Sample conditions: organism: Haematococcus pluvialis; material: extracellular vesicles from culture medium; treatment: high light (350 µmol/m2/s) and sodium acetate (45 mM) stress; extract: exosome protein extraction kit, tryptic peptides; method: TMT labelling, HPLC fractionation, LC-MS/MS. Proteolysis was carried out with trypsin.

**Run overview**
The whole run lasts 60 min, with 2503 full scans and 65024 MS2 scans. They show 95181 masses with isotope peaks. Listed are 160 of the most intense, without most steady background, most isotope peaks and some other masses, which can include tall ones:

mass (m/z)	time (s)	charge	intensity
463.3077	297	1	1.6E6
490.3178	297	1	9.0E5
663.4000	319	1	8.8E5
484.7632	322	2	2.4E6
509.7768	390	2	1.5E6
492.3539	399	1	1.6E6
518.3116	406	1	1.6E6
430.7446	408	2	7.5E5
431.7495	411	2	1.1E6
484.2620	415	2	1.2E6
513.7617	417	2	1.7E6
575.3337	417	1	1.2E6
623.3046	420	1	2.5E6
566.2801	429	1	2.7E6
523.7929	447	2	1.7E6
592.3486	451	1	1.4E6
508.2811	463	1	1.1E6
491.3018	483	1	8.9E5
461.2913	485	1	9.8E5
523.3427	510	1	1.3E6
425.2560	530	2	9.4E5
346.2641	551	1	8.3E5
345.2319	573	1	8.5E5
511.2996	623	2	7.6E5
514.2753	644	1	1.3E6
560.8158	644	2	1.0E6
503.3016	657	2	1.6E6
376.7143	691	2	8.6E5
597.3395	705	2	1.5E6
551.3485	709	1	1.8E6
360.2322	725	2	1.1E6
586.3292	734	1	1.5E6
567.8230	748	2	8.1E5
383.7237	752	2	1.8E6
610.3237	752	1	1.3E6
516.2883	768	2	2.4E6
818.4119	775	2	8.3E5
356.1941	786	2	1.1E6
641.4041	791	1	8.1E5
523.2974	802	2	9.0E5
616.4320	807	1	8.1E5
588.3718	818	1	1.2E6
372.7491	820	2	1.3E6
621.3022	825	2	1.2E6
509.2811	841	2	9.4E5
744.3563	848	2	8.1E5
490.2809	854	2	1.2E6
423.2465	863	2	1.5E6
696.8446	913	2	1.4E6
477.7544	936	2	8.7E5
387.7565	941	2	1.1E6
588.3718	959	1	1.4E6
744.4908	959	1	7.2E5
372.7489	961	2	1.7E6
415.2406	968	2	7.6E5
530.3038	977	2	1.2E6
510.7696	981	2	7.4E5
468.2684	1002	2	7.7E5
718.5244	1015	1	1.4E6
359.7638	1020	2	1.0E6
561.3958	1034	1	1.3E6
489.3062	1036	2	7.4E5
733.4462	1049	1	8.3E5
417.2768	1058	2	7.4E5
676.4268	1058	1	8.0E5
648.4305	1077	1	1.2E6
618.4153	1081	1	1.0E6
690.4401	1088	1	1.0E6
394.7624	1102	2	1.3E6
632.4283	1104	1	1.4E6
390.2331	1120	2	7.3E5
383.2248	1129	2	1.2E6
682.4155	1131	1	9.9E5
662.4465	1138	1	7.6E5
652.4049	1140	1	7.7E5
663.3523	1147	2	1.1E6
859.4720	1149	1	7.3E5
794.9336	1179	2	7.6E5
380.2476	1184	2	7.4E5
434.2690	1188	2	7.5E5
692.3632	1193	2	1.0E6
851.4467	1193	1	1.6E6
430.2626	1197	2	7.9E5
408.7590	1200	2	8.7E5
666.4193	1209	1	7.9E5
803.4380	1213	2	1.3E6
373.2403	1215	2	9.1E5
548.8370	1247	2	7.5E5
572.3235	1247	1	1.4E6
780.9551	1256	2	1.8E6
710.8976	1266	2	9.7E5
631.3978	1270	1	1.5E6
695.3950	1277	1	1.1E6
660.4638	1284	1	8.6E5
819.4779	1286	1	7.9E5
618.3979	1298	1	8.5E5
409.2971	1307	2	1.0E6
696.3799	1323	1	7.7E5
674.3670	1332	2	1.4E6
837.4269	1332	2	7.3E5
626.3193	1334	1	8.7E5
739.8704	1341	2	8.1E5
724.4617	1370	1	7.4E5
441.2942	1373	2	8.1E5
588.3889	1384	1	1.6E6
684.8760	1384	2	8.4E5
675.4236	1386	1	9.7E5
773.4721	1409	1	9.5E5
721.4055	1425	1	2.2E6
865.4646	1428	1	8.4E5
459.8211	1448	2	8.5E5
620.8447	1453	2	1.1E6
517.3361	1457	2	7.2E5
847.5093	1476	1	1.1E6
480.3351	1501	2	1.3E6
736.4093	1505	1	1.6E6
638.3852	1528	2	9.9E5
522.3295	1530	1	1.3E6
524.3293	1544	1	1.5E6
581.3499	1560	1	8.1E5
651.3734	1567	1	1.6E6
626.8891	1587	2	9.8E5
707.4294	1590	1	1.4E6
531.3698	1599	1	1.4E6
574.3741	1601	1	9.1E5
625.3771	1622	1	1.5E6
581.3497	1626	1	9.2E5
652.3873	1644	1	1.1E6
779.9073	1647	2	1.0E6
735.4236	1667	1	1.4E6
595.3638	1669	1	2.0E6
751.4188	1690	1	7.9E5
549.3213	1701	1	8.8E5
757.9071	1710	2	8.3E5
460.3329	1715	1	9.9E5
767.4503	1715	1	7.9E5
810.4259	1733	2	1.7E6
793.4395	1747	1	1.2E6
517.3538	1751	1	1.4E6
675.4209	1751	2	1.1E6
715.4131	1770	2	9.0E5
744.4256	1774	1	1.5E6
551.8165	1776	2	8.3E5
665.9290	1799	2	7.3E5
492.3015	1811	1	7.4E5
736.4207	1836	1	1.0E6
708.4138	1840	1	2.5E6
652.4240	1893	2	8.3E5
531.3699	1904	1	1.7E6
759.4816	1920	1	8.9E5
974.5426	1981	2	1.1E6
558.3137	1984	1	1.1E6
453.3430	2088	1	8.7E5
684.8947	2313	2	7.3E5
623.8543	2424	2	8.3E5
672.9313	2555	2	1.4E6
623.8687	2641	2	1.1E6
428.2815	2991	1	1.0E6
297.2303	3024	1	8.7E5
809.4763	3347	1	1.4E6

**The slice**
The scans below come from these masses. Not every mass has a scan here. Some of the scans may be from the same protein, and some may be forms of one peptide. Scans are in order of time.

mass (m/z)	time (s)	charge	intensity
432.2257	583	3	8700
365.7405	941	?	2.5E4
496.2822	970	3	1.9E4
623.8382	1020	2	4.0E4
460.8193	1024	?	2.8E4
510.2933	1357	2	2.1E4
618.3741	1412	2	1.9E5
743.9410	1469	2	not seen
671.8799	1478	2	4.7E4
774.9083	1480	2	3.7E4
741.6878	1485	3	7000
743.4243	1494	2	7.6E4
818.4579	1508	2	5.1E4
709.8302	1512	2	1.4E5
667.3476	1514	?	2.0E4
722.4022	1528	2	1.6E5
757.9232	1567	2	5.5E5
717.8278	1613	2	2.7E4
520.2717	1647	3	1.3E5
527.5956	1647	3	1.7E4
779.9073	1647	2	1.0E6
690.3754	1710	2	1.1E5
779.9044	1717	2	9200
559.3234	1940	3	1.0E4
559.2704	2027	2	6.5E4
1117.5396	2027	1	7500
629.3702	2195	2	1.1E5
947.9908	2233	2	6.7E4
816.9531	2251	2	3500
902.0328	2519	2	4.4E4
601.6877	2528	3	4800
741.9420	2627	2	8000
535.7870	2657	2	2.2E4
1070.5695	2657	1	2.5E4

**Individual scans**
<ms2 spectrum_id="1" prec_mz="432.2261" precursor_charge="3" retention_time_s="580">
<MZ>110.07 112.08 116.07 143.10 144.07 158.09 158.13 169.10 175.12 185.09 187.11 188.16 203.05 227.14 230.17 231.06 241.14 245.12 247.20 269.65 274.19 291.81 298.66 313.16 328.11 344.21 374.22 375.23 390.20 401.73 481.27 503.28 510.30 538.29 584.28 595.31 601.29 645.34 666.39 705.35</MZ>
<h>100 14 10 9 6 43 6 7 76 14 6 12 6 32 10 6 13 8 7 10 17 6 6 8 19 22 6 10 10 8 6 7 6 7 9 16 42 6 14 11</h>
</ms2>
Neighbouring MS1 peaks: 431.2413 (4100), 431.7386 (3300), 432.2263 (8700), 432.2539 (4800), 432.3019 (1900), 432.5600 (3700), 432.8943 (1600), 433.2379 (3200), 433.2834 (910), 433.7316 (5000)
Fragment annotation:
y1 +R	175.12
y2 +V	274.19
y5 +PDD	601.29
b1 +[TMT6plex]-N	344.21
b2 +H	481.27
b2^2	241.14
b3 +G	538.29
b3^2	269.65
b4 +G	595.31
y1-NH3	158.09
y5-NH3	584.28
a3	510.30
internal-PDD	328.11
immonium H	110.07
whole tag	230.17
Candidate: [TMT6plex]-NHGGVPDDVR (very strong, 99%)

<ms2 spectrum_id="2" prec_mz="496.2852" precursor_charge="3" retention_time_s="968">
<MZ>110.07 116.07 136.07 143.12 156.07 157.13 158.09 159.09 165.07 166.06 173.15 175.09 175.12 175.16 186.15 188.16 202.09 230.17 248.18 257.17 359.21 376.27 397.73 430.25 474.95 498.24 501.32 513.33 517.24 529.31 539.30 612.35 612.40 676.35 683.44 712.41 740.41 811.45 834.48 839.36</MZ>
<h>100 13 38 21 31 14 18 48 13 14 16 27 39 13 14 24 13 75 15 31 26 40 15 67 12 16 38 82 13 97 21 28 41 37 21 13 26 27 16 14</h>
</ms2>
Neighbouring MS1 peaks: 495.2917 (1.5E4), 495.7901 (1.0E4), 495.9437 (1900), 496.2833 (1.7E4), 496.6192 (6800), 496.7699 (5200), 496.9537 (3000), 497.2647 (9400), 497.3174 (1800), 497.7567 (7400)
Fragment annotation:
y1 +K[TMT6plex]	376.27
y2 +H	513.33
y2^2	257.17
y3 +V	612.40
y4 +A	683.44
b1 +[TMT6plex]-E	359.21
b2 +A	430.25
b3 +V	529.31
b4 +M[Oxidation]	676.35
y5-NH3^2	397.73
b4-CH4SO	612.35
b5-CH4SO	740.41
b6-CH4SO	811.45
a3	501.32
precursor-CH4SO^3	474.95
immonium H	110.07
whole tag	230.17
Candidate: [TMT6plex]-EAVM[Oxidation]QAVHK[TMT6plex] (very strong, 99%)

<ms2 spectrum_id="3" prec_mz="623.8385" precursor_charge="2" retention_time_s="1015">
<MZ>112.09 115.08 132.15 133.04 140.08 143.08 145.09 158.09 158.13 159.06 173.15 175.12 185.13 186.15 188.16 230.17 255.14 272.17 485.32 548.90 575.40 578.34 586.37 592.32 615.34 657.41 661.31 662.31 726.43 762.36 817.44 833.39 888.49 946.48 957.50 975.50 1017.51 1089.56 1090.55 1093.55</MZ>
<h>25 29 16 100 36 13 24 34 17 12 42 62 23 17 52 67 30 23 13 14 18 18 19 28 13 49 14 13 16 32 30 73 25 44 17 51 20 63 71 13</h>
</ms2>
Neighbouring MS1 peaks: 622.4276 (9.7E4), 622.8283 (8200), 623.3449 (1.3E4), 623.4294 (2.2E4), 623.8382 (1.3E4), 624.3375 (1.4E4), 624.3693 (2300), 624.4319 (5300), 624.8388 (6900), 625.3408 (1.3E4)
Fragment annotation:
y1 +R	175.12
y2 +P	272.17
y6	661.31
y7 +T	762.36
y8 +A	833.39
y9 +L	946.48
b3 +[TMT6plex]-ALA	485.32
b4 +T	586.37
b5 +A	657.41
b6 +C[Carbamidomethyl]	817.44
b7 +A	888.49
b8 +S	975.50
y1-NH3	158.09
y2-NH3	255.14
b8-H2O	957.50
precursor-NH3^2	615.34
internal-LA	185.13
immonium R-NH3	112.09
immonium C(cam)	133.04
whole tag	230.17
Candidate: [TMT6plex]-ALATAC[Carbamidomethyl]ASPR (very strong, 99%)

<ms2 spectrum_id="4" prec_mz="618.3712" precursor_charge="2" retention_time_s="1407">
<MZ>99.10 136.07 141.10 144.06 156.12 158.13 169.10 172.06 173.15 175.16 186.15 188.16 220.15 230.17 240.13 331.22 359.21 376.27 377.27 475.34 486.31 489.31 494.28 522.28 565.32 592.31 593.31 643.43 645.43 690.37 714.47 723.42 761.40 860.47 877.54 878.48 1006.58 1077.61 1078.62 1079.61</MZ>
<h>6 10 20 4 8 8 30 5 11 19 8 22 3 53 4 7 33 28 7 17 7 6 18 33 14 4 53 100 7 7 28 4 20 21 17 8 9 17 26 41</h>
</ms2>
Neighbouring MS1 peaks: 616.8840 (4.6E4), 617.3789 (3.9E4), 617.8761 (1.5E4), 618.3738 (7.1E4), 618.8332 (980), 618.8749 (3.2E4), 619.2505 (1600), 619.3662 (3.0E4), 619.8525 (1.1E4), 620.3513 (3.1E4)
Fragment annotation:
y1 +K[TMT6plex]	376.27
y2 +V	475.34
y4 +PA	643.43
y5 +A	714.47
y6 +Y	877.54
b1 +[TMT6plex]-E	359.21
b2 +Y	522.28
b3 +A	593.31
b4 +P	690.37
b5 +A	761.40
b6 +V	860.47
a1	331.22
a2	494.28
a3	565.32
internal-AP-CO	141.10
internal-AP	169.10
internal-APA	240.13
immonium Y	136.07
whole tag	230.17
Candidate: [TMT6plex]-EYAPAVK[TMT6plex] (very strong, 99%)

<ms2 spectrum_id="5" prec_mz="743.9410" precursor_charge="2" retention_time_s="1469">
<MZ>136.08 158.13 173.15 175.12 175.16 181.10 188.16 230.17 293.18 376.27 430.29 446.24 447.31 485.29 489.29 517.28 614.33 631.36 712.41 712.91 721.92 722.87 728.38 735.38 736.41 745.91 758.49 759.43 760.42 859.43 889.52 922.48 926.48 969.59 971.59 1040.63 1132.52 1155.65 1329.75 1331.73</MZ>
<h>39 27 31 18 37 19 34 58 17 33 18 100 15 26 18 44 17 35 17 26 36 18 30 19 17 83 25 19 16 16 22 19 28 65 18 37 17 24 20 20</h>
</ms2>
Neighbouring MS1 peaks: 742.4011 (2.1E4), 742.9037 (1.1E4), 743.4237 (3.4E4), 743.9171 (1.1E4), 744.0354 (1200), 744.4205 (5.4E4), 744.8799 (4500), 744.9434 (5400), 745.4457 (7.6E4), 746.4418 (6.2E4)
Fragment annotation:
y1 +K[TMT6plex]	376.27
y2 +A	447.31
y5 +PTL	758.49
y8 +PGG	969.59
y8^2	485.29
y9 +A	1040.63
y10 +D	1155.65
b2 +[TMT6plex]-TD	446.24
b3 +A	517.28
b4 +P	614.33
b6 +GG	728.38
b8 +PT	926.48
y2-NH3	430.29
a3	489.29
whole tag	230.17
Candidate: [TMT6plex]-TDAPGGPTLAK[TMT6plex] isolated at M+1 (very strong, 99%)

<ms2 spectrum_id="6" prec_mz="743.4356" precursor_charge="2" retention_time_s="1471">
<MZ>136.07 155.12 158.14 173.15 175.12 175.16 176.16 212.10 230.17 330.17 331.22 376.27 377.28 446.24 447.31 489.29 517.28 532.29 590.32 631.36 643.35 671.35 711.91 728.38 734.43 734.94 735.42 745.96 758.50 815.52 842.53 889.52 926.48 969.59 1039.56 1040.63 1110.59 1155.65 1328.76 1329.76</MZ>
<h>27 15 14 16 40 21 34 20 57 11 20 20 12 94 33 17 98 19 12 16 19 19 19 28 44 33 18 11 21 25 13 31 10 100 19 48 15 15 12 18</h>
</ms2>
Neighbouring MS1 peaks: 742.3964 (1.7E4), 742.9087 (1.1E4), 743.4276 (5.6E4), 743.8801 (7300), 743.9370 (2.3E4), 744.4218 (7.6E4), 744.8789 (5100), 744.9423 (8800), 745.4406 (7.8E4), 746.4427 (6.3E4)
Fragment annotation:
y1 +K[TMT6plex]	376.27
y2 +A	447.31
y5 +PTL	758.50
y6 +G	815.52
y8 +PG	969.59
y9 +A	1040.63
y10 +D	1155.65
b1 +[TMT6plex]-T	331.22
b2 +D	446.24
b3 +A	517.28
b5 +PG	671.35
b6 +G	728.38
b8 +PT	926.48
b9 +L	1039.56
b10 +A	1110.59
a3	489.29
precursor-H2O^2	734.43
internal-PGG	212.10
whole tag	230.17
Candidate: [TMT6plex]-TDAPGGPTLAK[TMT6plex] (very strong, 99%)

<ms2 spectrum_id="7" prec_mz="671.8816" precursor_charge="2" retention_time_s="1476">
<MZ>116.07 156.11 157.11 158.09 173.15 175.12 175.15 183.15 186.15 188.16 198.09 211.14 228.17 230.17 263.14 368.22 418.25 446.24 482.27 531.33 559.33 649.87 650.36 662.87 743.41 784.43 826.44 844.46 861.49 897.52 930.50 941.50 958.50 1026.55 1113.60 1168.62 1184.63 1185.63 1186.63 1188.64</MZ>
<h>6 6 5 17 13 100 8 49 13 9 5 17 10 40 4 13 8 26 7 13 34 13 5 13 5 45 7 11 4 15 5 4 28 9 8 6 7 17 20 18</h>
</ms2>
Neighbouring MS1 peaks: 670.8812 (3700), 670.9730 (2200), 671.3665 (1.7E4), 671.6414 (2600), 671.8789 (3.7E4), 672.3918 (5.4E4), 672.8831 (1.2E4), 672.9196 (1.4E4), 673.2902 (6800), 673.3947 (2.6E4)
Fragment annotation:
y1 +R	175.12
y7	784.43
y8 +L	897.52
y9 +E	1026.55
b2 +[TMT6plex]-SE	446.24
b3 +L	559.33
b5 +PS	743.41
b6 +T	844.46
b7 +N	958.50
b9 +PI	1168.62
y1-H2O	157.11
y1-NH3	158.09
y3-NH3	368.22
y4-NH3	482.27
b6-H2O	826.44
a2	418.25
a3	531.33
a7	930.50
precursor-H2O^2	662.87
internal-LP-CO	183.15
internal-LP	211.14
whole tag	230.17
Candidate: [TMT6plex]-SELPSTNPIR (very strong, 99%)

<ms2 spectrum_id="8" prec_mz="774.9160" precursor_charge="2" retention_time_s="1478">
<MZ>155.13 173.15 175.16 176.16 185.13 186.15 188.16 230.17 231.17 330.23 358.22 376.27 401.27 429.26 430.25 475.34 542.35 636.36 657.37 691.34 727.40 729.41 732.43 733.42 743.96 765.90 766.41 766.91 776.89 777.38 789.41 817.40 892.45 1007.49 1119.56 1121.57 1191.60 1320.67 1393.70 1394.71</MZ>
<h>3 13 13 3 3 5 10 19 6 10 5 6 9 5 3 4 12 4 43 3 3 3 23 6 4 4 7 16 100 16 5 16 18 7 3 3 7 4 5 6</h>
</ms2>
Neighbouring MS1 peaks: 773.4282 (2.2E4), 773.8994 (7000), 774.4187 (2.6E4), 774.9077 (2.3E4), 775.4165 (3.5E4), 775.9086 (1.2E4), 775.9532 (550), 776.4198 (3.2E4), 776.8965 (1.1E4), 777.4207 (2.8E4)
Fragment annotation:
y1 +K[TMT6plex]	376.27
y2 +V	475.34
y4 +PC[Carbamidomethyl]	732.43
y5 +C[Carbamidomethyl]	892.45
y6 +D	1007.49
y8 +AL	1191.60
b1 +[TMT6plex]-Q	358.22
b2 +A	429.26
b3 +L	542.35
b4 +D	657.37
b5 +C[Carbamidomethyl]	817.40
a1	330.23
a2	401.27
a5	789.41
precursor-H2O^2	765.90
precursor-NH3^2	766.41
internal-AL	185.13
whole tag	230.17
Candidate: [TMT6plex]-QALDC[Carbamidomethyl]PC[Carbamidomethyl]VK[TMT6plex] (very strong, 99%)

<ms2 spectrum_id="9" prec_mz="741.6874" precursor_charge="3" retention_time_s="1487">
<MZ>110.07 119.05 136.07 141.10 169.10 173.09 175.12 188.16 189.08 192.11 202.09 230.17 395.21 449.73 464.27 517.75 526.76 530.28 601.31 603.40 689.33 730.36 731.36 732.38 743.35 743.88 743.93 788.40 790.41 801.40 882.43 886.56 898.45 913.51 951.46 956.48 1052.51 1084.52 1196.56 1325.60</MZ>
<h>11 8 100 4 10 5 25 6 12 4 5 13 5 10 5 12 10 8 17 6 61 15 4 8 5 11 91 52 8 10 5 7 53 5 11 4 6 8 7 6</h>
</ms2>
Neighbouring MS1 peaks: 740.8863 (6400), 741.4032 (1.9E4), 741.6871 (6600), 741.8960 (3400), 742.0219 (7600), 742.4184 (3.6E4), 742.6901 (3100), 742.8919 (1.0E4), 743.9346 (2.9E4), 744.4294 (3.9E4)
Fragment annotation:
y1 +R	175.12
y3^2 +HA	192.11
y4 +F	530.28
y5 +A	601.31
y6 +E	730.36
y7 +A	801.40
y8 +P	898.45
y8^2	449.73
y10 +GE	1084.52
b4	689.33
b5 +V	788.40
b6 +Y	951.46
b7 +T	1052.51
b9 +SG	1196.56
b10 +E	1325.60
internal-PA-CO	141.10
internal-PA	169.10
internal-TS	189.08
immonium H	110.07
immonium Y	136.07
whole tag	230.17
Candidate: [TMT6plex]-DTQDVYTSGEPAEAFHAR (very strong, 99%)

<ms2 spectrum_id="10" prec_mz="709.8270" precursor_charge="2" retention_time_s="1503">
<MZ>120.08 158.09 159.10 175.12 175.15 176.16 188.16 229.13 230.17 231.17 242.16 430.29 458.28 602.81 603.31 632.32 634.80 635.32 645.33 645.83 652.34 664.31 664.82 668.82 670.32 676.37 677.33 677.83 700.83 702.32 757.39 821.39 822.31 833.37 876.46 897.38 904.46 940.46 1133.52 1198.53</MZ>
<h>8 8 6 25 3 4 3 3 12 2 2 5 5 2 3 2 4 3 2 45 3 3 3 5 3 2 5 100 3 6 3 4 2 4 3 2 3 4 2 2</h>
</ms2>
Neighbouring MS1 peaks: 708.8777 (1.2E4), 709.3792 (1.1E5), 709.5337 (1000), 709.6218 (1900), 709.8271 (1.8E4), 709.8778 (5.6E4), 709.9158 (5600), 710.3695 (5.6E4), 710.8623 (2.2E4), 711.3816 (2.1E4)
Fragment annotation:
y1 +R	175.12
b2 +[TMT6plex]-LD	458.28
b5 +M[Oxidation]SE	821.39
y1-NH3	158.09
y7-CH4SO	897.38
b5-CH4SO	757.39
a2	430.29
precursor-CH4SO^2	677.83
precursor-H2O^2	700.83
whole tag	230.17
whole tag+i	231.17
Candidate: [TMT6plex]-LDM[Oxidation]SEYMER (weak, 50%)

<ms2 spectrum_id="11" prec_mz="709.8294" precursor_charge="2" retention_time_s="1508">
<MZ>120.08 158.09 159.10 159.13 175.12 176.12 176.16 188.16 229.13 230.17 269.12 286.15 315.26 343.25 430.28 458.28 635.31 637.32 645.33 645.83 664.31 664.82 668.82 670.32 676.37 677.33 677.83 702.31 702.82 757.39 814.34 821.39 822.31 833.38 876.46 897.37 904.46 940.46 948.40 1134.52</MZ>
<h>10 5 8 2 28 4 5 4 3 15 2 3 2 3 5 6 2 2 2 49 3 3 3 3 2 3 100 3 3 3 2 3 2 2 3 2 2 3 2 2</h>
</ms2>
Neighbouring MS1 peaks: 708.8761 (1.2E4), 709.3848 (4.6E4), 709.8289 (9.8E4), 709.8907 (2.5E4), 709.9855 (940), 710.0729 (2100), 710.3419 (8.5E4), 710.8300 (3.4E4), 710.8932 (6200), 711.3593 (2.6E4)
Fragment annotation:
y1 +R	175.12
y6	814.34
b1 +[TMT6plex]-L	343.25
b2 +D	458.28
b5 +M[Oxidation]SE	821.39
y1-NH3	158.09
y2-H2O	286.15
y7-CH4SO	897.37
b5-CH4SO	757.39
a1	315.26
a2	430.28
precursor-CH4SO^2	677.83
whole tag	230.17
Candidate: [TMT6plex]-LDM[Oxidation]SEYMER (very strong, 99%)

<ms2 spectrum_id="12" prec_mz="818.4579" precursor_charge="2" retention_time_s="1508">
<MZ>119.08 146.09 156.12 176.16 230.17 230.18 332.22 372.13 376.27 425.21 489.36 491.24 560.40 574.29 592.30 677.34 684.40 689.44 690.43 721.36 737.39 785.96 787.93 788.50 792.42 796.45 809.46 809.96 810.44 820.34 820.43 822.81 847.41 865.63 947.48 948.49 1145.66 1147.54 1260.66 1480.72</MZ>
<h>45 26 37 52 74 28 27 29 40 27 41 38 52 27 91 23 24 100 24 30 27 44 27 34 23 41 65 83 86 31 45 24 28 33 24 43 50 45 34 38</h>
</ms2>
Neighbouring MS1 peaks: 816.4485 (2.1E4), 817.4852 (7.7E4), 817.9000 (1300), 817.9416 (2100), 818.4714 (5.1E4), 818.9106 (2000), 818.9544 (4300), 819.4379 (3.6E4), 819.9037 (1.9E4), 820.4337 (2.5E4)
Fragment annotation:
y1 +K[TMT6plex]	376.27
y2 +L	489.36
y3 +A	560.40
y4 +E	689.44
y5 +V	788.50
y8 +TQQ	1145.66
b2 +[TMT6plex]-TC[Carbamidomethyl]	491.24
b3 +T	592.30
b6 +QQV	947.48
b8 +EA	1147.54
b9 +L	1260.66
b3-H2O	574.29
precursor-H2O^2	809.46
precursor-NH3^2	809.96
whole tag	230.17
Candidate: [TMT6plex]-TC[Carbamidomethyl]TQQVEALK[TMT6plex] (very strong, 99%)

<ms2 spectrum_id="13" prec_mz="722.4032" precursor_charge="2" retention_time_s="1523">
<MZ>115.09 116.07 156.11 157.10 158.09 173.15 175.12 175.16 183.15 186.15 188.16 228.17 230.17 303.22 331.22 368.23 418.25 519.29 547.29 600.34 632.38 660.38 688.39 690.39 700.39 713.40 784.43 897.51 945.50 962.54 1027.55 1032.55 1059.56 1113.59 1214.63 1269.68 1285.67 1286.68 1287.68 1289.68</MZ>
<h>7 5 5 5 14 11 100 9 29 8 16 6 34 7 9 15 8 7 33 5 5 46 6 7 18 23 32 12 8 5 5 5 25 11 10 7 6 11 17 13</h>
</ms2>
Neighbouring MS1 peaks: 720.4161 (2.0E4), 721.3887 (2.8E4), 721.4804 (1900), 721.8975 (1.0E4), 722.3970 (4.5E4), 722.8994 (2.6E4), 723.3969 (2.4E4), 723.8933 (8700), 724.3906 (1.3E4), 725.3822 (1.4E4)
Against scan 7, the neutral mass is about 101.04 Da heavier. Shared peaks include that scan's y1, y7 and y8. Moved by the same mass: scan 7's b2 to 547.29 (b3 here), b3 to 660.38 (b4 here), b6 to 945.50 (b7 here), b7 to 1059.56 (b8 here), b9 to 1269.68 (b10 here).
Fragment annotation:
y1 +R	175.12
y5	600.34
y7 +PS	784.43
y8 +L	897.51
y10 +SE	1113.59
b1 +[TMT6plex]-T	331.22
b2 +S	418.25
b3 +E	547.29
b4 +L	660.38
b7 +PST	945.50
b8 +N	1059.56
b10 +PI	1269.68
y1-NH3	158.09
y3-NH3	368.23
a1	303.22
a3	519.29
a4	632.38
precursor-H2O^2	713.40
whole tag	230.17
Candidate: [TMT6plex]-TSELPSTNPIR (very strong, 99%)

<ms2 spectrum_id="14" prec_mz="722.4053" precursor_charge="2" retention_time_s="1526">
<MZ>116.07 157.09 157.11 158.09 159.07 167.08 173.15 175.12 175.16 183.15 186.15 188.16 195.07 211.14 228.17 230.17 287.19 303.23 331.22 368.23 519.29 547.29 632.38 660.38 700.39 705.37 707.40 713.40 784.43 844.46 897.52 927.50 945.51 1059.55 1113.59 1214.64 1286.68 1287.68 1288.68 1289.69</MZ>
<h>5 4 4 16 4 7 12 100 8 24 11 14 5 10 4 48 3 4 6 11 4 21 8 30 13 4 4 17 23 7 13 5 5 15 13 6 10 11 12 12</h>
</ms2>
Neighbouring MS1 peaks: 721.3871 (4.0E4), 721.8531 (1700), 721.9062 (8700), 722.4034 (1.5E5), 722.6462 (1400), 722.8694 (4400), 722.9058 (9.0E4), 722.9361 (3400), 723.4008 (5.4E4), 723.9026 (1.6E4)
The same precursor as scan 13 and at about the same time. Recurring here: that scan's b3, b4, b7, b8, y1, y7, y8 and y10.
Fragment annotation:
y1 +R	175.12
y7	784.43
y8 +L	897.52
y10 +SE	1113.59
b1 +[TMT6plex]-T	331.22
b3 +SE	547.29
b4 +L	660.38
b6 +PS	844.46
b7 +T	945.51
b8 +N	1059.55
y1-H2O	157.11
y1-NH3	158.09
y3-NH3	368.23
b7-H2O	927.50
a1	303.23
a3	519.29
a4	632.38
precursor-H2O^2	713.40
internal-LP-CO	183.15
internal-LP	211.14
whole tag	230.17
Candidate: [TMT6plex]-TSELPSTNPIR (very strong, 99%)

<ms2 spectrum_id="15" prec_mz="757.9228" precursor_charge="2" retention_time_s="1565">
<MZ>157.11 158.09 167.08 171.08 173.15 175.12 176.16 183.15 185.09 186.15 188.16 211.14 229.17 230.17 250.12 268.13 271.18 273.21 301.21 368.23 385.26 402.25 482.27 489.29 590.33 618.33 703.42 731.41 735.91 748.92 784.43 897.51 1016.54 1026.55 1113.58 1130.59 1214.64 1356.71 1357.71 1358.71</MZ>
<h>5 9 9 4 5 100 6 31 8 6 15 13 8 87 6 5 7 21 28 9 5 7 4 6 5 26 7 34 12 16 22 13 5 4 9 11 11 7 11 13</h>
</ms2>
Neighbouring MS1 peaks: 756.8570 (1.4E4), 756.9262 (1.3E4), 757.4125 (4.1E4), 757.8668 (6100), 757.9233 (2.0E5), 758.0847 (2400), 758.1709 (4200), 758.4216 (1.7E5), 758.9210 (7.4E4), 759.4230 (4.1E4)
Against scan 14, this peptide measures about 71.04 Da heavier. Recurring here: scan 14's y1, y7, y8 and y10. Shifted by that mass: scan 14's b1 to 402.25 (b2 here), b3 to 618.33 (b4 here), b4 to 731.41 (b5 here), b7 to 1016.54 (b8 here), b8 to 1130.59 (b9 here).
Fragment annotation:
y1 +R	175.12
y3 +PI	385.26
y7	784.43
y8 +L	897.51
y9 +E	1026.55
y10 +S	1113.58
y11 +T	1214.64
b1 +[TMT6plex]-A	301.21
b2 +T	402.25
b3 +S	489.29
b4 +E	618.33
b5 +L	731.41
b8 +PST	1016.54
b9 +N	1130.59
y1-H2O	157.11
y1-NH3	158.09
y2-NH3	271.18
y3-NH3	368.23
y4-NH3	482.27
a1	273.21
a4	590.33
a5	703.42
precursor-H2O^2	748.92
internal-PS-H2O	167.08
internal-LP-CO	183.15
internal-PS	185.09
internal-LP	211.14
whole tag	230.17
Candidate: [TMT6plex]-ATSELPSTNPIR (very strong, 99%)

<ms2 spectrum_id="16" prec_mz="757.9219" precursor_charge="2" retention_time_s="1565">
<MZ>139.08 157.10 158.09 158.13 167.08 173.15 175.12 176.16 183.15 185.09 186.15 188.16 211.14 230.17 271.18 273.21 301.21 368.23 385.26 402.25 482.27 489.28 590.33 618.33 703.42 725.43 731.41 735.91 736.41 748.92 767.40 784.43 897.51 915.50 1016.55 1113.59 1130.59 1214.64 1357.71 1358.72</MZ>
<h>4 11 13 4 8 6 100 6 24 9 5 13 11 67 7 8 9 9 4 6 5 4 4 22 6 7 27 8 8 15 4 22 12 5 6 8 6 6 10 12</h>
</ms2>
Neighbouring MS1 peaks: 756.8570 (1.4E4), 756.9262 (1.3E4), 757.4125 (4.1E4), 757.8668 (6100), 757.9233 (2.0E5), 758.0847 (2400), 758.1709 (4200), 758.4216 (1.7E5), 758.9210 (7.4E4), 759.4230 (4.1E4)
Same precursor as scan 15 and at about the same time. Shared peaks include that scan's b8, b9, y1, y3, y7, y8, y10 and y11.
Fragment annotation:
y1 +R	175.12
y3 +PI	385.26
y7	784.43
y8 +L	897.51
y10 +SE	1113.59
y11 +T	1214.64
b1 +[TMT6plex]-A	301.21
b2 +T	402.25
b3 +S	489.28
b4 +E	618.33
b5 +L	731.41
b7 +PS	915.50
b8 +T	1016.55
b9 +N	1130.59
y1-NH3	158.09
y2-NH3	271.18
y3-NH3	368.23
y4-NH3	482.27
y7-NH3	767.40
a1	273.21
a4	590.33
a5	703.42
precursor-H2O^2	748.92
internal-PS-H2O	167.08
internal-LP-CO	183.15
internal-PS	185.09
internal-LP	211.14
whole tag	230.17
Candidate: [TMT6plex]-ATSELPSTNPIR (very strong, 99%)

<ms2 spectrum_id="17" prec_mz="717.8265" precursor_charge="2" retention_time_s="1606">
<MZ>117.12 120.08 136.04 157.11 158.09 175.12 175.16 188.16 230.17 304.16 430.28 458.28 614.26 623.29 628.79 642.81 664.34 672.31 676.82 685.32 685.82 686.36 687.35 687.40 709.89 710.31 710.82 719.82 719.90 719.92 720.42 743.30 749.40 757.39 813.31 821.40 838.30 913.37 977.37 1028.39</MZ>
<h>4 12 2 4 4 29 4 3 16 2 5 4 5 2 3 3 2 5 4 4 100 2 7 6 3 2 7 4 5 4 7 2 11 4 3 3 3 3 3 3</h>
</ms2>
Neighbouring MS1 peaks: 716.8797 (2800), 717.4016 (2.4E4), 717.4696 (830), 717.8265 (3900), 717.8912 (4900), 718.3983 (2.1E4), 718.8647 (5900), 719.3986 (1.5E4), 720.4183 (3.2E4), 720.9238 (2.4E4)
Compared with scan 11, the neutral mass is about 15.99 Da heavier. Recurring here: scan 11's b2, b5 and y1.
Fragment annotation:
y1 +R	175.12
y2 +E	304.16
y4 +YM[Oxidation]	614.26
y5 +E	743.30
y7 +M[Oxidation]S	977.37
b2 +[TMT6plex]-LD	458.28
b5 +M[Oxidation]SE	821.40
y1-NH3	158.09
y6-NH3	813.31
y7-CH4SO	913.37
y8-CH4SO	1028.39
b5-CH4SO	757.39
a2	430.28
precursor-CH4SO^2	685.82
whole tag	230.17
Candidate: [TMT6plex]-LDM[Oxidation]SEYM[Oxidation]ER (very strong, 99%)

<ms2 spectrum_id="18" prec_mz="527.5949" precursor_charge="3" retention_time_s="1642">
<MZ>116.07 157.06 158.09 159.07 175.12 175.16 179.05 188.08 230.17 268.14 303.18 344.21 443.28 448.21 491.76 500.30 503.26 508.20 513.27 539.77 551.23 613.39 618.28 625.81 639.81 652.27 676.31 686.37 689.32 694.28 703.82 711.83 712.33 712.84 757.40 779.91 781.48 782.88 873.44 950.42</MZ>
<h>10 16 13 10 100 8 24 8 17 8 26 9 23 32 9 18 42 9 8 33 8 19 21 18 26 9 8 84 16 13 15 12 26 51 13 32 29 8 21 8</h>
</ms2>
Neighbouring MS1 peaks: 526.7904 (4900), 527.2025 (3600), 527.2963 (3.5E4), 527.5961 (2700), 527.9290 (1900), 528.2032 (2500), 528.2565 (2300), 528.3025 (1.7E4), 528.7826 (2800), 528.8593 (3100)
Fragment annotation: none
Candidate: unassigned

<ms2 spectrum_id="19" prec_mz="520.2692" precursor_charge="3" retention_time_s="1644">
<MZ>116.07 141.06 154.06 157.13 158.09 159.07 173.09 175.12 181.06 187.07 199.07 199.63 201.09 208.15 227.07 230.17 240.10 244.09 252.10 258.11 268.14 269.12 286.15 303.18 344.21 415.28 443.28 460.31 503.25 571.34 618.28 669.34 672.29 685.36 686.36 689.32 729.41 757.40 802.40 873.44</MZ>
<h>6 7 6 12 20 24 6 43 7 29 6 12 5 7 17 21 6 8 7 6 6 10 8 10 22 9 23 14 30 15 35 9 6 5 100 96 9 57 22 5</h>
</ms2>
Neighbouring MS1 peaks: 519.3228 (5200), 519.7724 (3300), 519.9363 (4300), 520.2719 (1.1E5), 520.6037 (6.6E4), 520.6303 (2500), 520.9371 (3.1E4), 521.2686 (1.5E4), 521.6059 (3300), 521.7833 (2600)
Fragment annotation:
y1 +R	175.12
y2 +Q	303.18
y4 +AE	503.25
y5 +D	618.28
y6 +A	689.32
y7 +I	802.40
y8 +A	873.44
b1 +[TMT6plex]-N	344.21
b2 +V	443.28
b3 +Q	571.34
b4 +D	686.36
b5 +A	757.40
y1-NH3	158.09
y2-NH3	286.15
y6-NH3	672.29
b4-NH3	669.34
a2	415.28
a5	729.41
internal-DA-CO	159.07
internal-AE-CO	173.09
internal-DA	187.07
internal-AE	201.09
internal-EQ-H2O	240.10
internal-QD	244.09
internal-EQ	258.11
whole tag	230.17
Candidate: [TMT6plex]-NVQDAIADAEQR (very strong, 99%)

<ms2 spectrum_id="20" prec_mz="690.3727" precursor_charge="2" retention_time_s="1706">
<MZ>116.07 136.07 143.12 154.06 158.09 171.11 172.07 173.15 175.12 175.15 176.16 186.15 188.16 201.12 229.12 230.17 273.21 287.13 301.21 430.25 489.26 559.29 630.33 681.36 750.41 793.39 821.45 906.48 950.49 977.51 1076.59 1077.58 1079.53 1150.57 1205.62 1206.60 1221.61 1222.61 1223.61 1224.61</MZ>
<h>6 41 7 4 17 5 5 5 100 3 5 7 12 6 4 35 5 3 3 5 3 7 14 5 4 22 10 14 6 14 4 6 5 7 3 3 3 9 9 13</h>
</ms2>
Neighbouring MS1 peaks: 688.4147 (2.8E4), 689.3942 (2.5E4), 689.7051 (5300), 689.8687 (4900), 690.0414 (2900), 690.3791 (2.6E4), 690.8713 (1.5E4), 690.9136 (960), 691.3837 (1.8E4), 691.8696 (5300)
Fragment annotation:
y1 +R	175.12
y6	750.41
y7 +A	821.45
y8 +E	950.49
y9 +E	1079.53
b1 +[TMT6plex]-A	301.21
b2 +E	430.25
b3 +E	559.29
b4 +A	630.33
b5 +Y	793.39
b6 +L	906.48
b7 +A	977.51
b8 +V	1076.59
b9 +E	1205.62
y1-NH3	158.09
y2-NH3	287.13
a1	273.21
precursor-H2O^2	681.36
internal-AV-CO	143.12
internal-AV	171.11
internal-VE-CO	201.12
internal-VE	229.12
immonium Y	136.07
whole tag	230.17
b8+i	1077.58
Candidate: [TMT6plex]-AEEAYLAVER (very strong, 99%)

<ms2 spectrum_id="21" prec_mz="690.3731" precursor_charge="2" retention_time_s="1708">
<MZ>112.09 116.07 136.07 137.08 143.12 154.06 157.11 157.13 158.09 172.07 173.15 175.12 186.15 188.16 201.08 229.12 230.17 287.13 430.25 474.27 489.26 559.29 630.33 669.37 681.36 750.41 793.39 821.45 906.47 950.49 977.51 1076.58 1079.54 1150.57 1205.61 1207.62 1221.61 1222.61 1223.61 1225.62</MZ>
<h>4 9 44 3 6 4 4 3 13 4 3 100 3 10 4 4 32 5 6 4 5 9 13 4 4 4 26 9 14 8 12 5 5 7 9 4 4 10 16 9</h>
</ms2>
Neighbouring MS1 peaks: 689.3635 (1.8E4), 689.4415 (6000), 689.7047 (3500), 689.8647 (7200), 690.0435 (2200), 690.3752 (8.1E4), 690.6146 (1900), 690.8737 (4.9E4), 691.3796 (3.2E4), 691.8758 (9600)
The same precursor as scan 20 and at about the same time. The peaks in common include that scan's b7, b8, b9, y1, y6, y7, y8 and y9.
Fragment annotation:
y1 +R	175.12
y4 +AVE	474.27
y6 +YL	750.41
y7 +A	821.45
y8 +E	950.49
y9 +E	1079.54
b2 +[TMT6plex]-AE	430.25
b3 +E	559.29
b4 +A	630.33
b5 +Y	793.39
b6 +L	906.47
b7 +A	977.51
b8 +V	1076.58
b9 +E	1205.61
y1-H2O	157.11
y1-NH3	158.09
y2-NH3	287.13
precursor-H2O^2	681.36
internal-EA	201.08
internal-VE	229.12
immonium R-NH3	112.09
immonium Y	136.07
whole tag	230.17
Candidate: [TMT6plex]-AEEAYLAVER (very strong, 99%)

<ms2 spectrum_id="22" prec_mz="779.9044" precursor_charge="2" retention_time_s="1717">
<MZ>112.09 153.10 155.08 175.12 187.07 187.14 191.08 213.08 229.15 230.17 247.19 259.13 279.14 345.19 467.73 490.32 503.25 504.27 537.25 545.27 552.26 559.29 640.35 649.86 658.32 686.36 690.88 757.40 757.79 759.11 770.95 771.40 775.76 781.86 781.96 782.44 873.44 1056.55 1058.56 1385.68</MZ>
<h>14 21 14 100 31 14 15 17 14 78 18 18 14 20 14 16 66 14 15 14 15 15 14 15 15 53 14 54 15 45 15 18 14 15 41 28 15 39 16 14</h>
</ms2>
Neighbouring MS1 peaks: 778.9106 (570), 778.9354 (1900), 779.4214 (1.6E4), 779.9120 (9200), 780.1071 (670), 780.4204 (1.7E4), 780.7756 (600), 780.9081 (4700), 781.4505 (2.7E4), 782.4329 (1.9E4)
Same neutral mass as scan 19, in a different charge state. The peaks in common include that scan's b4, b5, y1, y4 and y8.
Fragment annotation:
y1 +R	175.12
y4 +AEQ	503.25
y8	873.44
b4	686.36
b5 +A	757.40
b8 +IAD	1056.55
precursor-NH3^2	771.40
immonium R-NH3	112.09
whole tag	230.17
Candidate: [TMT6plex]-NVQDAIADAEQR (strong, 90%)

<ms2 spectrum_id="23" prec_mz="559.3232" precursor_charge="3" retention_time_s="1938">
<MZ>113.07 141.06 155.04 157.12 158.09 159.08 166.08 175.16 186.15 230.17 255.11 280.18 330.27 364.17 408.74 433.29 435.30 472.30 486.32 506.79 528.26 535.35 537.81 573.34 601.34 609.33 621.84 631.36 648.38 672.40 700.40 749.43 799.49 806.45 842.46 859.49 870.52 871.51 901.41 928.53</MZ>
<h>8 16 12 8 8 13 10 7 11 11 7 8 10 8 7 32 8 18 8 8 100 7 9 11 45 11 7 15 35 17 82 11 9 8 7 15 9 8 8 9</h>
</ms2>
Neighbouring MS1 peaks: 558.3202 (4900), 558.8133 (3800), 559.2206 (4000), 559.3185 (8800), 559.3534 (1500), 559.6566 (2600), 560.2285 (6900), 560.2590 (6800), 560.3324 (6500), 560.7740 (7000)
Fragment annotation:
y2 +GK[TMT6plex]	433.29
y4 +NT	648.38
y5 +T	749.43
y6 +G	806.45
b2 +[TMT6plex]-IE	472.30
b3 +E	601.34
b4 +V	700.40
y4-NH3	631.36
y7-H2O	859.49
a3	573.34
internal-GT-H2O	141.06
internal-GT	159.08
Candidate: [TMT6plex]-IEEVVAGTNTGK[TMT6plex] (very strong, 99%)

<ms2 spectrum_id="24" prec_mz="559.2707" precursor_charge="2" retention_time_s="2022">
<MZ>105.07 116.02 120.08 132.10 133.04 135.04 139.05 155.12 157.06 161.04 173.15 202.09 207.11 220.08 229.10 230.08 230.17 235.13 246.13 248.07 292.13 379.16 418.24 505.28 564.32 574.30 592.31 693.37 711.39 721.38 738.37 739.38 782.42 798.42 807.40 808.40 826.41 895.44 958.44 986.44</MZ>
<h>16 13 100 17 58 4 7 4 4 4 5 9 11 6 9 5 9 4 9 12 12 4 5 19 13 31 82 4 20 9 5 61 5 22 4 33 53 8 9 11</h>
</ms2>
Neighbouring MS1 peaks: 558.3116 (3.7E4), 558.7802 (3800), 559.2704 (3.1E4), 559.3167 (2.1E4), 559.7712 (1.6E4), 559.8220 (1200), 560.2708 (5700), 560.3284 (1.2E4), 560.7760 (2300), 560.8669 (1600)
Fragment annotation:
y1 +L	132.10
y2 +C[Carbamidomethyl]	292.13
y3 +S	379.16
b2 +[TMT6plex]-ST	418.24
b3 +S	505.28
b4 +S	592.31
b5 +F	739.38
b6 +S	826.41
b7 +C[Carbamidomethyl]	986.44
b4-H2O	574.30
b5-H2O	721.38
b6-H2O	808.40
a4	564.32
a5	711.39
a6	798.42
a7	958.44
internal-SC[Carbamidomethyl]-CO	220.08
internal-SC[Carbamidomethyl]	248.07
immonium F	120.08
immonium C(cam)	133.04
whole tag	230.17
Candidate: [TMT6plex]-STSSFSC[Carbamidomethyl]L (very strong, 99%)

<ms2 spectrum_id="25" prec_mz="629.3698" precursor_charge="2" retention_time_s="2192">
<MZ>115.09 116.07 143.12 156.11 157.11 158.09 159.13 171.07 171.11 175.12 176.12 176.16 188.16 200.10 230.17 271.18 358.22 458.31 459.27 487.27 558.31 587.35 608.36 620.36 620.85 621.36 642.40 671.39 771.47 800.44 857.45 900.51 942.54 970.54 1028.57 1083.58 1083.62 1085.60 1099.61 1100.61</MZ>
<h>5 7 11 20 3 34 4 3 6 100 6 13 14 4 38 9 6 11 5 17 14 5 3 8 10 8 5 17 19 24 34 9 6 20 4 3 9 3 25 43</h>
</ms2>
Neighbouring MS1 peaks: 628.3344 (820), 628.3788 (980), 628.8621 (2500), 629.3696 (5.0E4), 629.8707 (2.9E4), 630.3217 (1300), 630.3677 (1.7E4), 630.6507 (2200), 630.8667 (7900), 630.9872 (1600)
Fragment annotation:
y1 +R	175.12
y4 +GIL	458.31
y5 +E	587.35
y7 +AL	771.47
y8 +E	900.51
b1 +[TMT6plex]-Q	358.22
b2 +E	487.27
b3 +A	558.31
b4 +L	671.39
b5 +E	800.44
b6 +G	857.45
b7 +I	970.54
b8 +L	1083.62
y1-H2O	157.11
y1-NH3	158.09
y2-NH3	271.18
a2	459.27
a7	942.54
precursor-H2O^2	620.36
precursor-NH3^2	620.85
internal-GI-CO	143.12
internal-GI	171.11
whole tag	230.17
y1+i	176.12
Candidate: [TMT6plex]-QEALEGILR (very strong, 99%)

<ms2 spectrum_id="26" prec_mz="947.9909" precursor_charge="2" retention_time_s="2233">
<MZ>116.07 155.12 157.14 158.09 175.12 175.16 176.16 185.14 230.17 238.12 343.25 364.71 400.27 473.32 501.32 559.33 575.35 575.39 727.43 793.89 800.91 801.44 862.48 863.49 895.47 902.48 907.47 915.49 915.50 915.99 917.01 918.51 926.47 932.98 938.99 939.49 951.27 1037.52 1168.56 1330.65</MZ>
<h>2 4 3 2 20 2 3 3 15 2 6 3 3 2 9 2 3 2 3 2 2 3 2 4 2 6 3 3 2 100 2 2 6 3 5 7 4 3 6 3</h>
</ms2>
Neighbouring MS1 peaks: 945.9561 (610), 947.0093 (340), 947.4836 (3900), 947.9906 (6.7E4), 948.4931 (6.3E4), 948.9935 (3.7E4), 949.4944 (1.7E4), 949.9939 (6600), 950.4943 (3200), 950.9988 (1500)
Fragment annotation:
y1 +R	175.12
y5	575.35
y7 +PE	801.44
y10 +YM[Oxidation]G	1168.56
b1 +[TMT6plex]-I	343.25
b2 +G	400.27
b3 +T	501.32
b5 +PE	727.43
b7 +YM[Oxidation]	1037.52
y1-NH3	158.09
y12-CH4SO	1330.65
a3	473.32
precursor-CH4SO^2	915.99
precursor-H2O^2	938.99
precursor-NH3^2	939.49
whole tag	230.17
Candidate: [TMT6plex]-IGTPEYM[Oxidation]GPELISSR (very strong, 99%)

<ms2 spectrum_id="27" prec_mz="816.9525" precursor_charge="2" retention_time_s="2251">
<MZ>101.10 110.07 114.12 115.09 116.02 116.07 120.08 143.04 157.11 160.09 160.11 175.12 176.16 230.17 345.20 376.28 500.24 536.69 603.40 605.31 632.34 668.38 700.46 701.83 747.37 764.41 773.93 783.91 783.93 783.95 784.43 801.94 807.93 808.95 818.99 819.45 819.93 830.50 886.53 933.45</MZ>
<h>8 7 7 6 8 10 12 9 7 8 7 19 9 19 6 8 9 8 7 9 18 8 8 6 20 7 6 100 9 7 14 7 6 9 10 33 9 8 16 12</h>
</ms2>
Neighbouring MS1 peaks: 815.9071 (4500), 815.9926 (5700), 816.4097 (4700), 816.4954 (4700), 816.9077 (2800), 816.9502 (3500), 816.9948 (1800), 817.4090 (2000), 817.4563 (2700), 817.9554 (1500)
Fragment annotation:
y1 +K[TMT6plex]	376.28
y3 +QV	603.40
y5 +WP	886.53
b1 +[TMT6plex]-D	345.20
b4 +SSI	632.34
b5 +D	747.37
b6 +W	933.45
whole tag	230.17
Candidate: [TMT6plex]-DSSIDWPQVK[TMT6plex] (strong, 85%)

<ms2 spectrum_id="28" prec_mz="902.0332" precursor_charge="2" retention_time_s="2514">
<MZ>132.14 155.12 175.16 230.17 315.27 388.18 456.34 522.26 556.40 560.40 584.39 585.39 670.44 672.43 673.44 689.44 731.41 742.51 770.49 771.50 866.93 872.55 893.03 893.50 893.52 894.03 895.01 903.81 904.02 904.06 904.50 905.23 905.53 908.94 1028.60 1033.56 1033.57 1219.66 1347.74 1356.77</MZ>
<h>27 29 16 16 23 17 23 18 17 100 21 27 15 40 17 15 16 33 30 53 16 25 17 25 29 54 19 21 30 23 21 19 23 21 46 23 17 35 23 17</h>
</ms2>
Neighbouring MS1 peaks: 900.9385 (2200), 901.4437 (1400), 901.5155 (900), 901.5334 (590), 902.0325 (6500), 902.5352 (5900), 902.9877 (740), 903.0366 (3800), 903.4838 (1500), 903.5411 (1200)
Fragment annotation:
y3 +LAK[TMT6plex]	560.40
y4 +E	689.44
y7 +EQS	1033.57
y9 +SV	1219.66
y10 +Q	1347.74
b2 +[TMT6plex]-IL	456.34
b3 +Q	584.39
b5 +SV	770.49
b10	1356.77
a3	556.40
a5	742.51
precursor-H2O^2	893.03
precursor-NH3^2	893.52
Candidate: [TMT6plex]-ILQSVEQSELAK[TMT6plex] (strong, 95%)

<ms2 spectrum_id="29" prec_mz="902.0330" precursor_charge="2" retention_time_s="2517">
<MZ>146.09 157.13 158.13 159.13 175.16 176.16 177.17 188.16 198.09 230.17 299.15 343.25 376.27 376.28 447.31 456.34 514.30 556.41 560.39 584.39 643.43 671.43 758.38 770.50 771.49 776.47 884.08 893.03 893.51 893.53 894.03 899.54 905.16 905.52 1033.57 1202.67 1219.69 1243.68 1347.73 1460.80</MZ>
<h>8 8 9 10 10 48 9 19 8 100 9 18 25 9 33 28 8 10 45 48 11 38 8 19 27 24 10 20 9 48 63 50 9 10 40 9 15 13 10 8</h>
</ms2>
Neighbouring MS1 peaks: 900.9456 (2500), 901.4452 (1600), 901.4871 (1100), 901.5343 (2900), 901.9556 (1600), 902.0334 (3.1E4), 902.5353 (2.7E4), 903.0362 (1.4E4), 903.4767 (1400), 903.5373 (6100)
Same precursor as scan 28 and at about the same time. Shared peaks include scan 28's b2, b3, b5, y3, y7 and y10.
Fragment annotation:
y1 +K[TMT6plex]	376.27
y2 +A	447.31
y3 +L	560.39
y5 +SE	776.47
y7 +EQ	1033.57
y9 +SV	1219.69
y10 +Q	1347.73
y11 +L	1460.80
b1 +[TMT6plex]-I	343.25
b2 +L	456.34
b3 +Q	584.39
b4 +S	671.43
b5 +V	770.50
b6 +E	899.54
b9 +QSE	1243.68
y9-NH3	1202.67
a3	556.41
a4	643.43
precursor-H2O^2	893.03
precursor-NH3^2	893.53
whole tag	230.17
precursor-NH3^2+i	894.03
Candidate: [TMT6plex]-ILQSVEQSELAK[TMT6plex] (very strong, 99%)

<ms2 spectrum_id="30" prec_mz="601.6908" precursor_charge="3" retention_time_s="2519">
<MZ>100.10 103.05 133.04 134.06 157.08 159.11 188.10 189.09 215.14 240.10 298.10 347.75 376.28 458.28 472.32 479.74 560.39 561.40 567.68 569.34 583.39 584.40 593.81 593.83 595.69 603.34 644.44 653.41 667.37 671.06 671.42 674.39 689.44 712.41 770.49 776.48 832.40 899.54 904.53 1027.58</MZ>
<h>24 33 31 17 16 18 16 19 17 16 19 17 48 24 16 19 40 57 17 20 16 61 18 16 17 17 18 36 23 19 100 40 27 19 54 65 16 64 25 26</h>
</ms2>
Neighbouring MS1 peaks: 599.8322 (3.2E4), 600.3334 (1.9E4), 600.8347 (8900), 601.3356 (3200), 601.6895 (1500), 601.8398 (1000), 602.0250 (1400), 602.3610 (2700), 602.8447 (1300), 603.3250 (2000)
Same neutral mass as scan 29, at another charge and at about the same time. The peaks in common include scan 29's b3, b4, b5, b6, y1, y3 and y5.
Fragment annotation:
y1 +K[TMT6plex]	376.28
y3 +LA	560.39
y4 +E	689.44
y5 +S	776.48
y6 +Q	904.53
b3 +[TMT6plex]-ILQ	584.40
b4 +S	671.42
b5 +V	770.49
b6 +E	899.54
b7 +Q	1027.58
b4-H2O	653.41
precursor-H2O^3	595.69
Candidate: [TMT6plex]-ILQSVEQSELAK[TMT6plex] (very strong, 99%)

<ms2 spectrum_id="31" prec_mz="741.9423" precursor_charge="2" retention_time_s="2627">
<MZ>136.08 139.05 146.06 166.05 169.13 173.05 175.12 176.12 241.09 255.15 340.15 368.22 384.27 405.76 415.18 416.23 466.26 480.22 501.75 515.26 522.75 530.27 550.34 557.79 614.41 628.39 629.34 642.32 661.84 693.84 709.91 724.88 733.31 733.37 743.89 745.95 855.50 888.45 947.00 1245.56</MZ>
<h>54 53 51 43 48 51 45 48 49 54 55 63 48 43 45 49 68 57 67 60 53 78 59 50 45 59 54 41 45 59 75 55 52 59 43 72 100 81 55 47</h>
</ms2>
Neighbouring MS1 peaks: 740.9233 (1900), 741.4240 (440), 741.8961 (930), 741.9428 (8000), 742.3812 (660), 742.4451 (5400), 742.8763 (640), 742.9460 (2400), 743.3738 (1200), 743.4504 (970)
Fragment annotation:
y1 +R	175.12
y5	530.27
y6 +V	629.34
y8 +LL	855.50
b2 +[TMT6plex]-AD	416.23
b4 +VI	628.39
y2-NH3	255.15
Candidate: [TMT6plex]-ADVILLVGSNPR (strong, 90%)

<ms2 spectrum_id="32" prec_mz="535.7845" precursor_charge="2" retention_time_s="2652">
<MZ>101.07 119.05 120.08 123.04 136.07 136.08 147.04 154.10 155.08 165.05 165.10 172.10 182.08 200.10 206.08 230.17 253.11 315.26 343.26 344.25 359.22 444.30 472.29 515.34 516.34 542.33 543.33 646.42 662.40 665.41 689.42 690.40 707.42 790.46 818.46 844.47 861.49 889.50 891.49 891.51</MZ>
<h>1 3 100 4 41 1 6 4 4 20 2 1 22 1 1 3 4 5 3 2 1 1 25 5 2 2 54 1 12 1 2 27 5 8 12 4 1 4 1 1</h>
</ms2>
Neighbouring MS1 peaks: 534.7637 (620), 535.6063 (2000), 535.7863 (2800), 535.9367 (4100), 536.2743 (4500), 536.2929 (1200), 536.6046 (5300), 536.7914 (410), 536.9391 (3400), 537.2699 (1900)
Fragment annotation:
y1 +Y	182.08
y2 +A	253.11
b1 +[TMT6plex]-L	343.26
b2 +E	472.29
b3 +A	543.33
b4 +F	690.40
b5 +Q	818.46
b6 +A	889.50
a1	315.26
a2	444.30
a3	515.34
a4	662.40
a5	790.46
immonium Q	101.07
immonium F	120.08
immonium Y	136.07
Candidate: [TMT6plex]-LEAFQAY (strong, 90%)

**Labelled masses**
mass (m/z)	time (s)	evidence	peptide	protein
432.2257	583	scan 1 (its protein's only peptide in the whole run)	[TMT6plex]-NHGGVPDDVR	Nuclear pre-mRNA splicing factor and U1 snRNP component (A0A6A0A8H6) (rests on one peptide)
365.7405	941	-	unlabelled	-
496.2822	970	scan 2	[TMT6plex]-EAVM[Oxidation]QAVHK[TMT6plex]	NADH:ubiquinone oxidoreductase 76 kDa subunit (A0A699ZFA9)
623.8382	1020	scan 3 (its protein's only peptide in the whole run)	[TMT6plex]-ALATAC[Carbamidomethyl]ASPR	Pheophorbide a oxygenase (A0A6A0AHZ0) (rests on one peptide)
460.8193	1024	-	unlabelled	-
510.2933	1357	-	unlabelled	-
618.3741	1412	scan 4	[TMT6plex]-EYAPAVK[TMT6plex]	WW domain-containing protein (A0A699Z762)
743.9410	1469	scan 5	[TMT6plex]-TDAPGGPTLAK[TMT6plex] isolated at M+1	Radial spoke head protein 9 homolog (A0A699YPH1)
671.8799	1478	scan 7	[TMT6plex]-SELPSTNPIR	14-3-3 protein (Q52R84)
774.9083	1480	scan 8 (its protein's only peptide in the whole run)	[TMT6plex]-QALDC[Carbamidomethyl]PC[Carbamidomethyl]VK[TMT6plex]	CHCH domain-containing protein (A0A699Z6J5) (rests on one peptide)
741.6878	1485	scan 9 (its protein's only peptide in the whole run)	[TMT6plex]-DTQDVYTSGEPAEAFHAR	PCI domain-containing protein (A0A6A0ACM1) (rests on one peptide)
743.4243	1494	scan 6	[TMT6plex]-TDAPGGPTLAK[TMT6plex]	Radial spoke head protein 9 homolog (A0A699YPH1)
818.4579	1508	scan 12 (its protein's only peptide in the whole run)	[TMT6plex]-TC[Carbamidomethyl]TQQVEALK[TMT6plex]	t-SNARE coiled-coil homology domain-containing protein (A0A699ZMS9) (rests on one peptide)
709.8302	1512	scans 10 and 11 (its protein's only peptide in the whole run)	[TMT6plex]-LDM[Oxidation]SEYMER	ATPase AAA-type core domain-containing protein (A0A699Z3W4) (rests on one peptide)
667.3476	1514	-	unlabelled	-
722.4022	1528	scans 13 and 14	[TMT6plex]-TSELPSTNPIR	14-3-3 protein (Q52R84)
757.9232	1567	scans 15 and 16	[TMT6plex]-ATSELPSTNPIR	14-3-3 protein (Q52R84)
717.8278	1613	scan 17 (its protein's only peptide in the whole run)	[TMT6plex]-LDM[Oxidation]SEYM[Oxidation]ER	ATPase AAA-type core domain-containing protein (A0A699Z3W4) (rests on one peptide)
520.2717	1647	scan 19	[TMT6plex]-NVQDAIADAEQR	KRT2 of Homo sapiens (or a close relative), a contaminant
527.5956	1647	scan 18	unlabelled	-
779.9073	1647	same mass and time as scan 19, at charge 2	[TMT6plex]-NVQDAIADAEQR	KRT2 of Homo sapiens (or a close relative), a contaminant
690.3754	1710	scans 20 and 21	[TMT6plex]-AEEAYLAVER	WW domain-containing protein (A0A699Z762)
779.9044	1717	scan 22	[TMT6plex]-NVQDAIADAEQR	KRT2 of Homo sapiens (or a close relative), a contaminant
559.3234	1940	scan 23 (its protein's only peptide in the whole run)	[TMT6plex]-IEEVVAGTNTGK[TMT6plex]	Dynein-1, subspecies f (A0A699Y6Y4) (rests on one peptide)
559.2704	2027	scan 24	[TMT6plex]-STSSFSC[Carbamidomethyl]L	KRT2 of Homo sapiens (or a close relative), a contaminant
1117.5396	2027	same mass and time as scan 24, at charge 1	[TMT6plex]-STSSFSC[Carbamidomethyl]L	KRT2 of Homo sapiens (or a close relative), a contaminant
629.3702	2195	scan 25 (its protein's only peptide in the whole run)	[TMT6plex]-QEALEGILR	Enhancer of rudimentary (A0A699ZR35) (rests on one peptide)
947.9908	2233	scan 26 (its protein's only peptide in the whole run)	[TMT6plex]-IGTPEYM[Oxidation]GPELISSR	Protein kinase domain-containing protein (A0A699YFS8) (rests on one peptide)
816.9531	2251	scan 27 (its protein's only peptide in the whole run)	[TMT6plex]-DSSIDWPQVK[TMT6plex]	SAP domain-containing protein (A0A699Z6N1) (rests on one peptide)
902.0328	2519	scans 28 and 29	[TMT6plex]-ILQSVEQSELAK[TMT6plex]	14-3-3 protein (Q52R84)
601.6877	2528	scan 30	[TMT6plex]-ILQSVEQSELAK[TMT6plex]	14-3-3 protein (Q52R84)
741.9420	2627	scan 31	[TMT6plex]-ADVILLVGSNPR	NADH:ubiquinone oxidoreductase 76 kDa subunit (A0A699ZFA9)
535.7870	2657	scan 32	[TMT6plex]-LEAFQAY	WW domain-containing protein (A0A699Z762)
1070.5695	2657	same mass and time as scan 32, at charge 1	[TMT6plex]-LEAFQAY	WW domain-containing protein (A0A699Z762)

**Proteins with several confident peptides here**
- Scans 2 and 31: 2 peptides of NADH:ubiquinone oxidoreductase 76 kDa subunit (HaLaN_14236, A0A699ZFA9, Haematococcus lacustris). These scans cover residues 320-331 and 407-415 of its 631 residues.
- Scans 4, 20, 21 and 32: 3 peptides of WW domain-containing protein (HaLaN_11147, A0A699Z762, Haematococcus lacustris). These scans cover residues 262-268 and 319-335 of its 373 residues.
- Scans 7, 13, 14, 15, 16, 28, 29 and 30: 4 peptides of 14-3-3 protein (Q52R84, Haematococcus lacustris). These scans cover residues 65-76 and 162-173 of its 244 residues.
- Scans 19, 22 and 24: 2 peptides of Keratin, type II cytoskeletal 2 epidermal (KRT2, P35908, Homo sapiens), a common contaminant. These scans cover residues 36-43 and 419-430 of its 639 residues.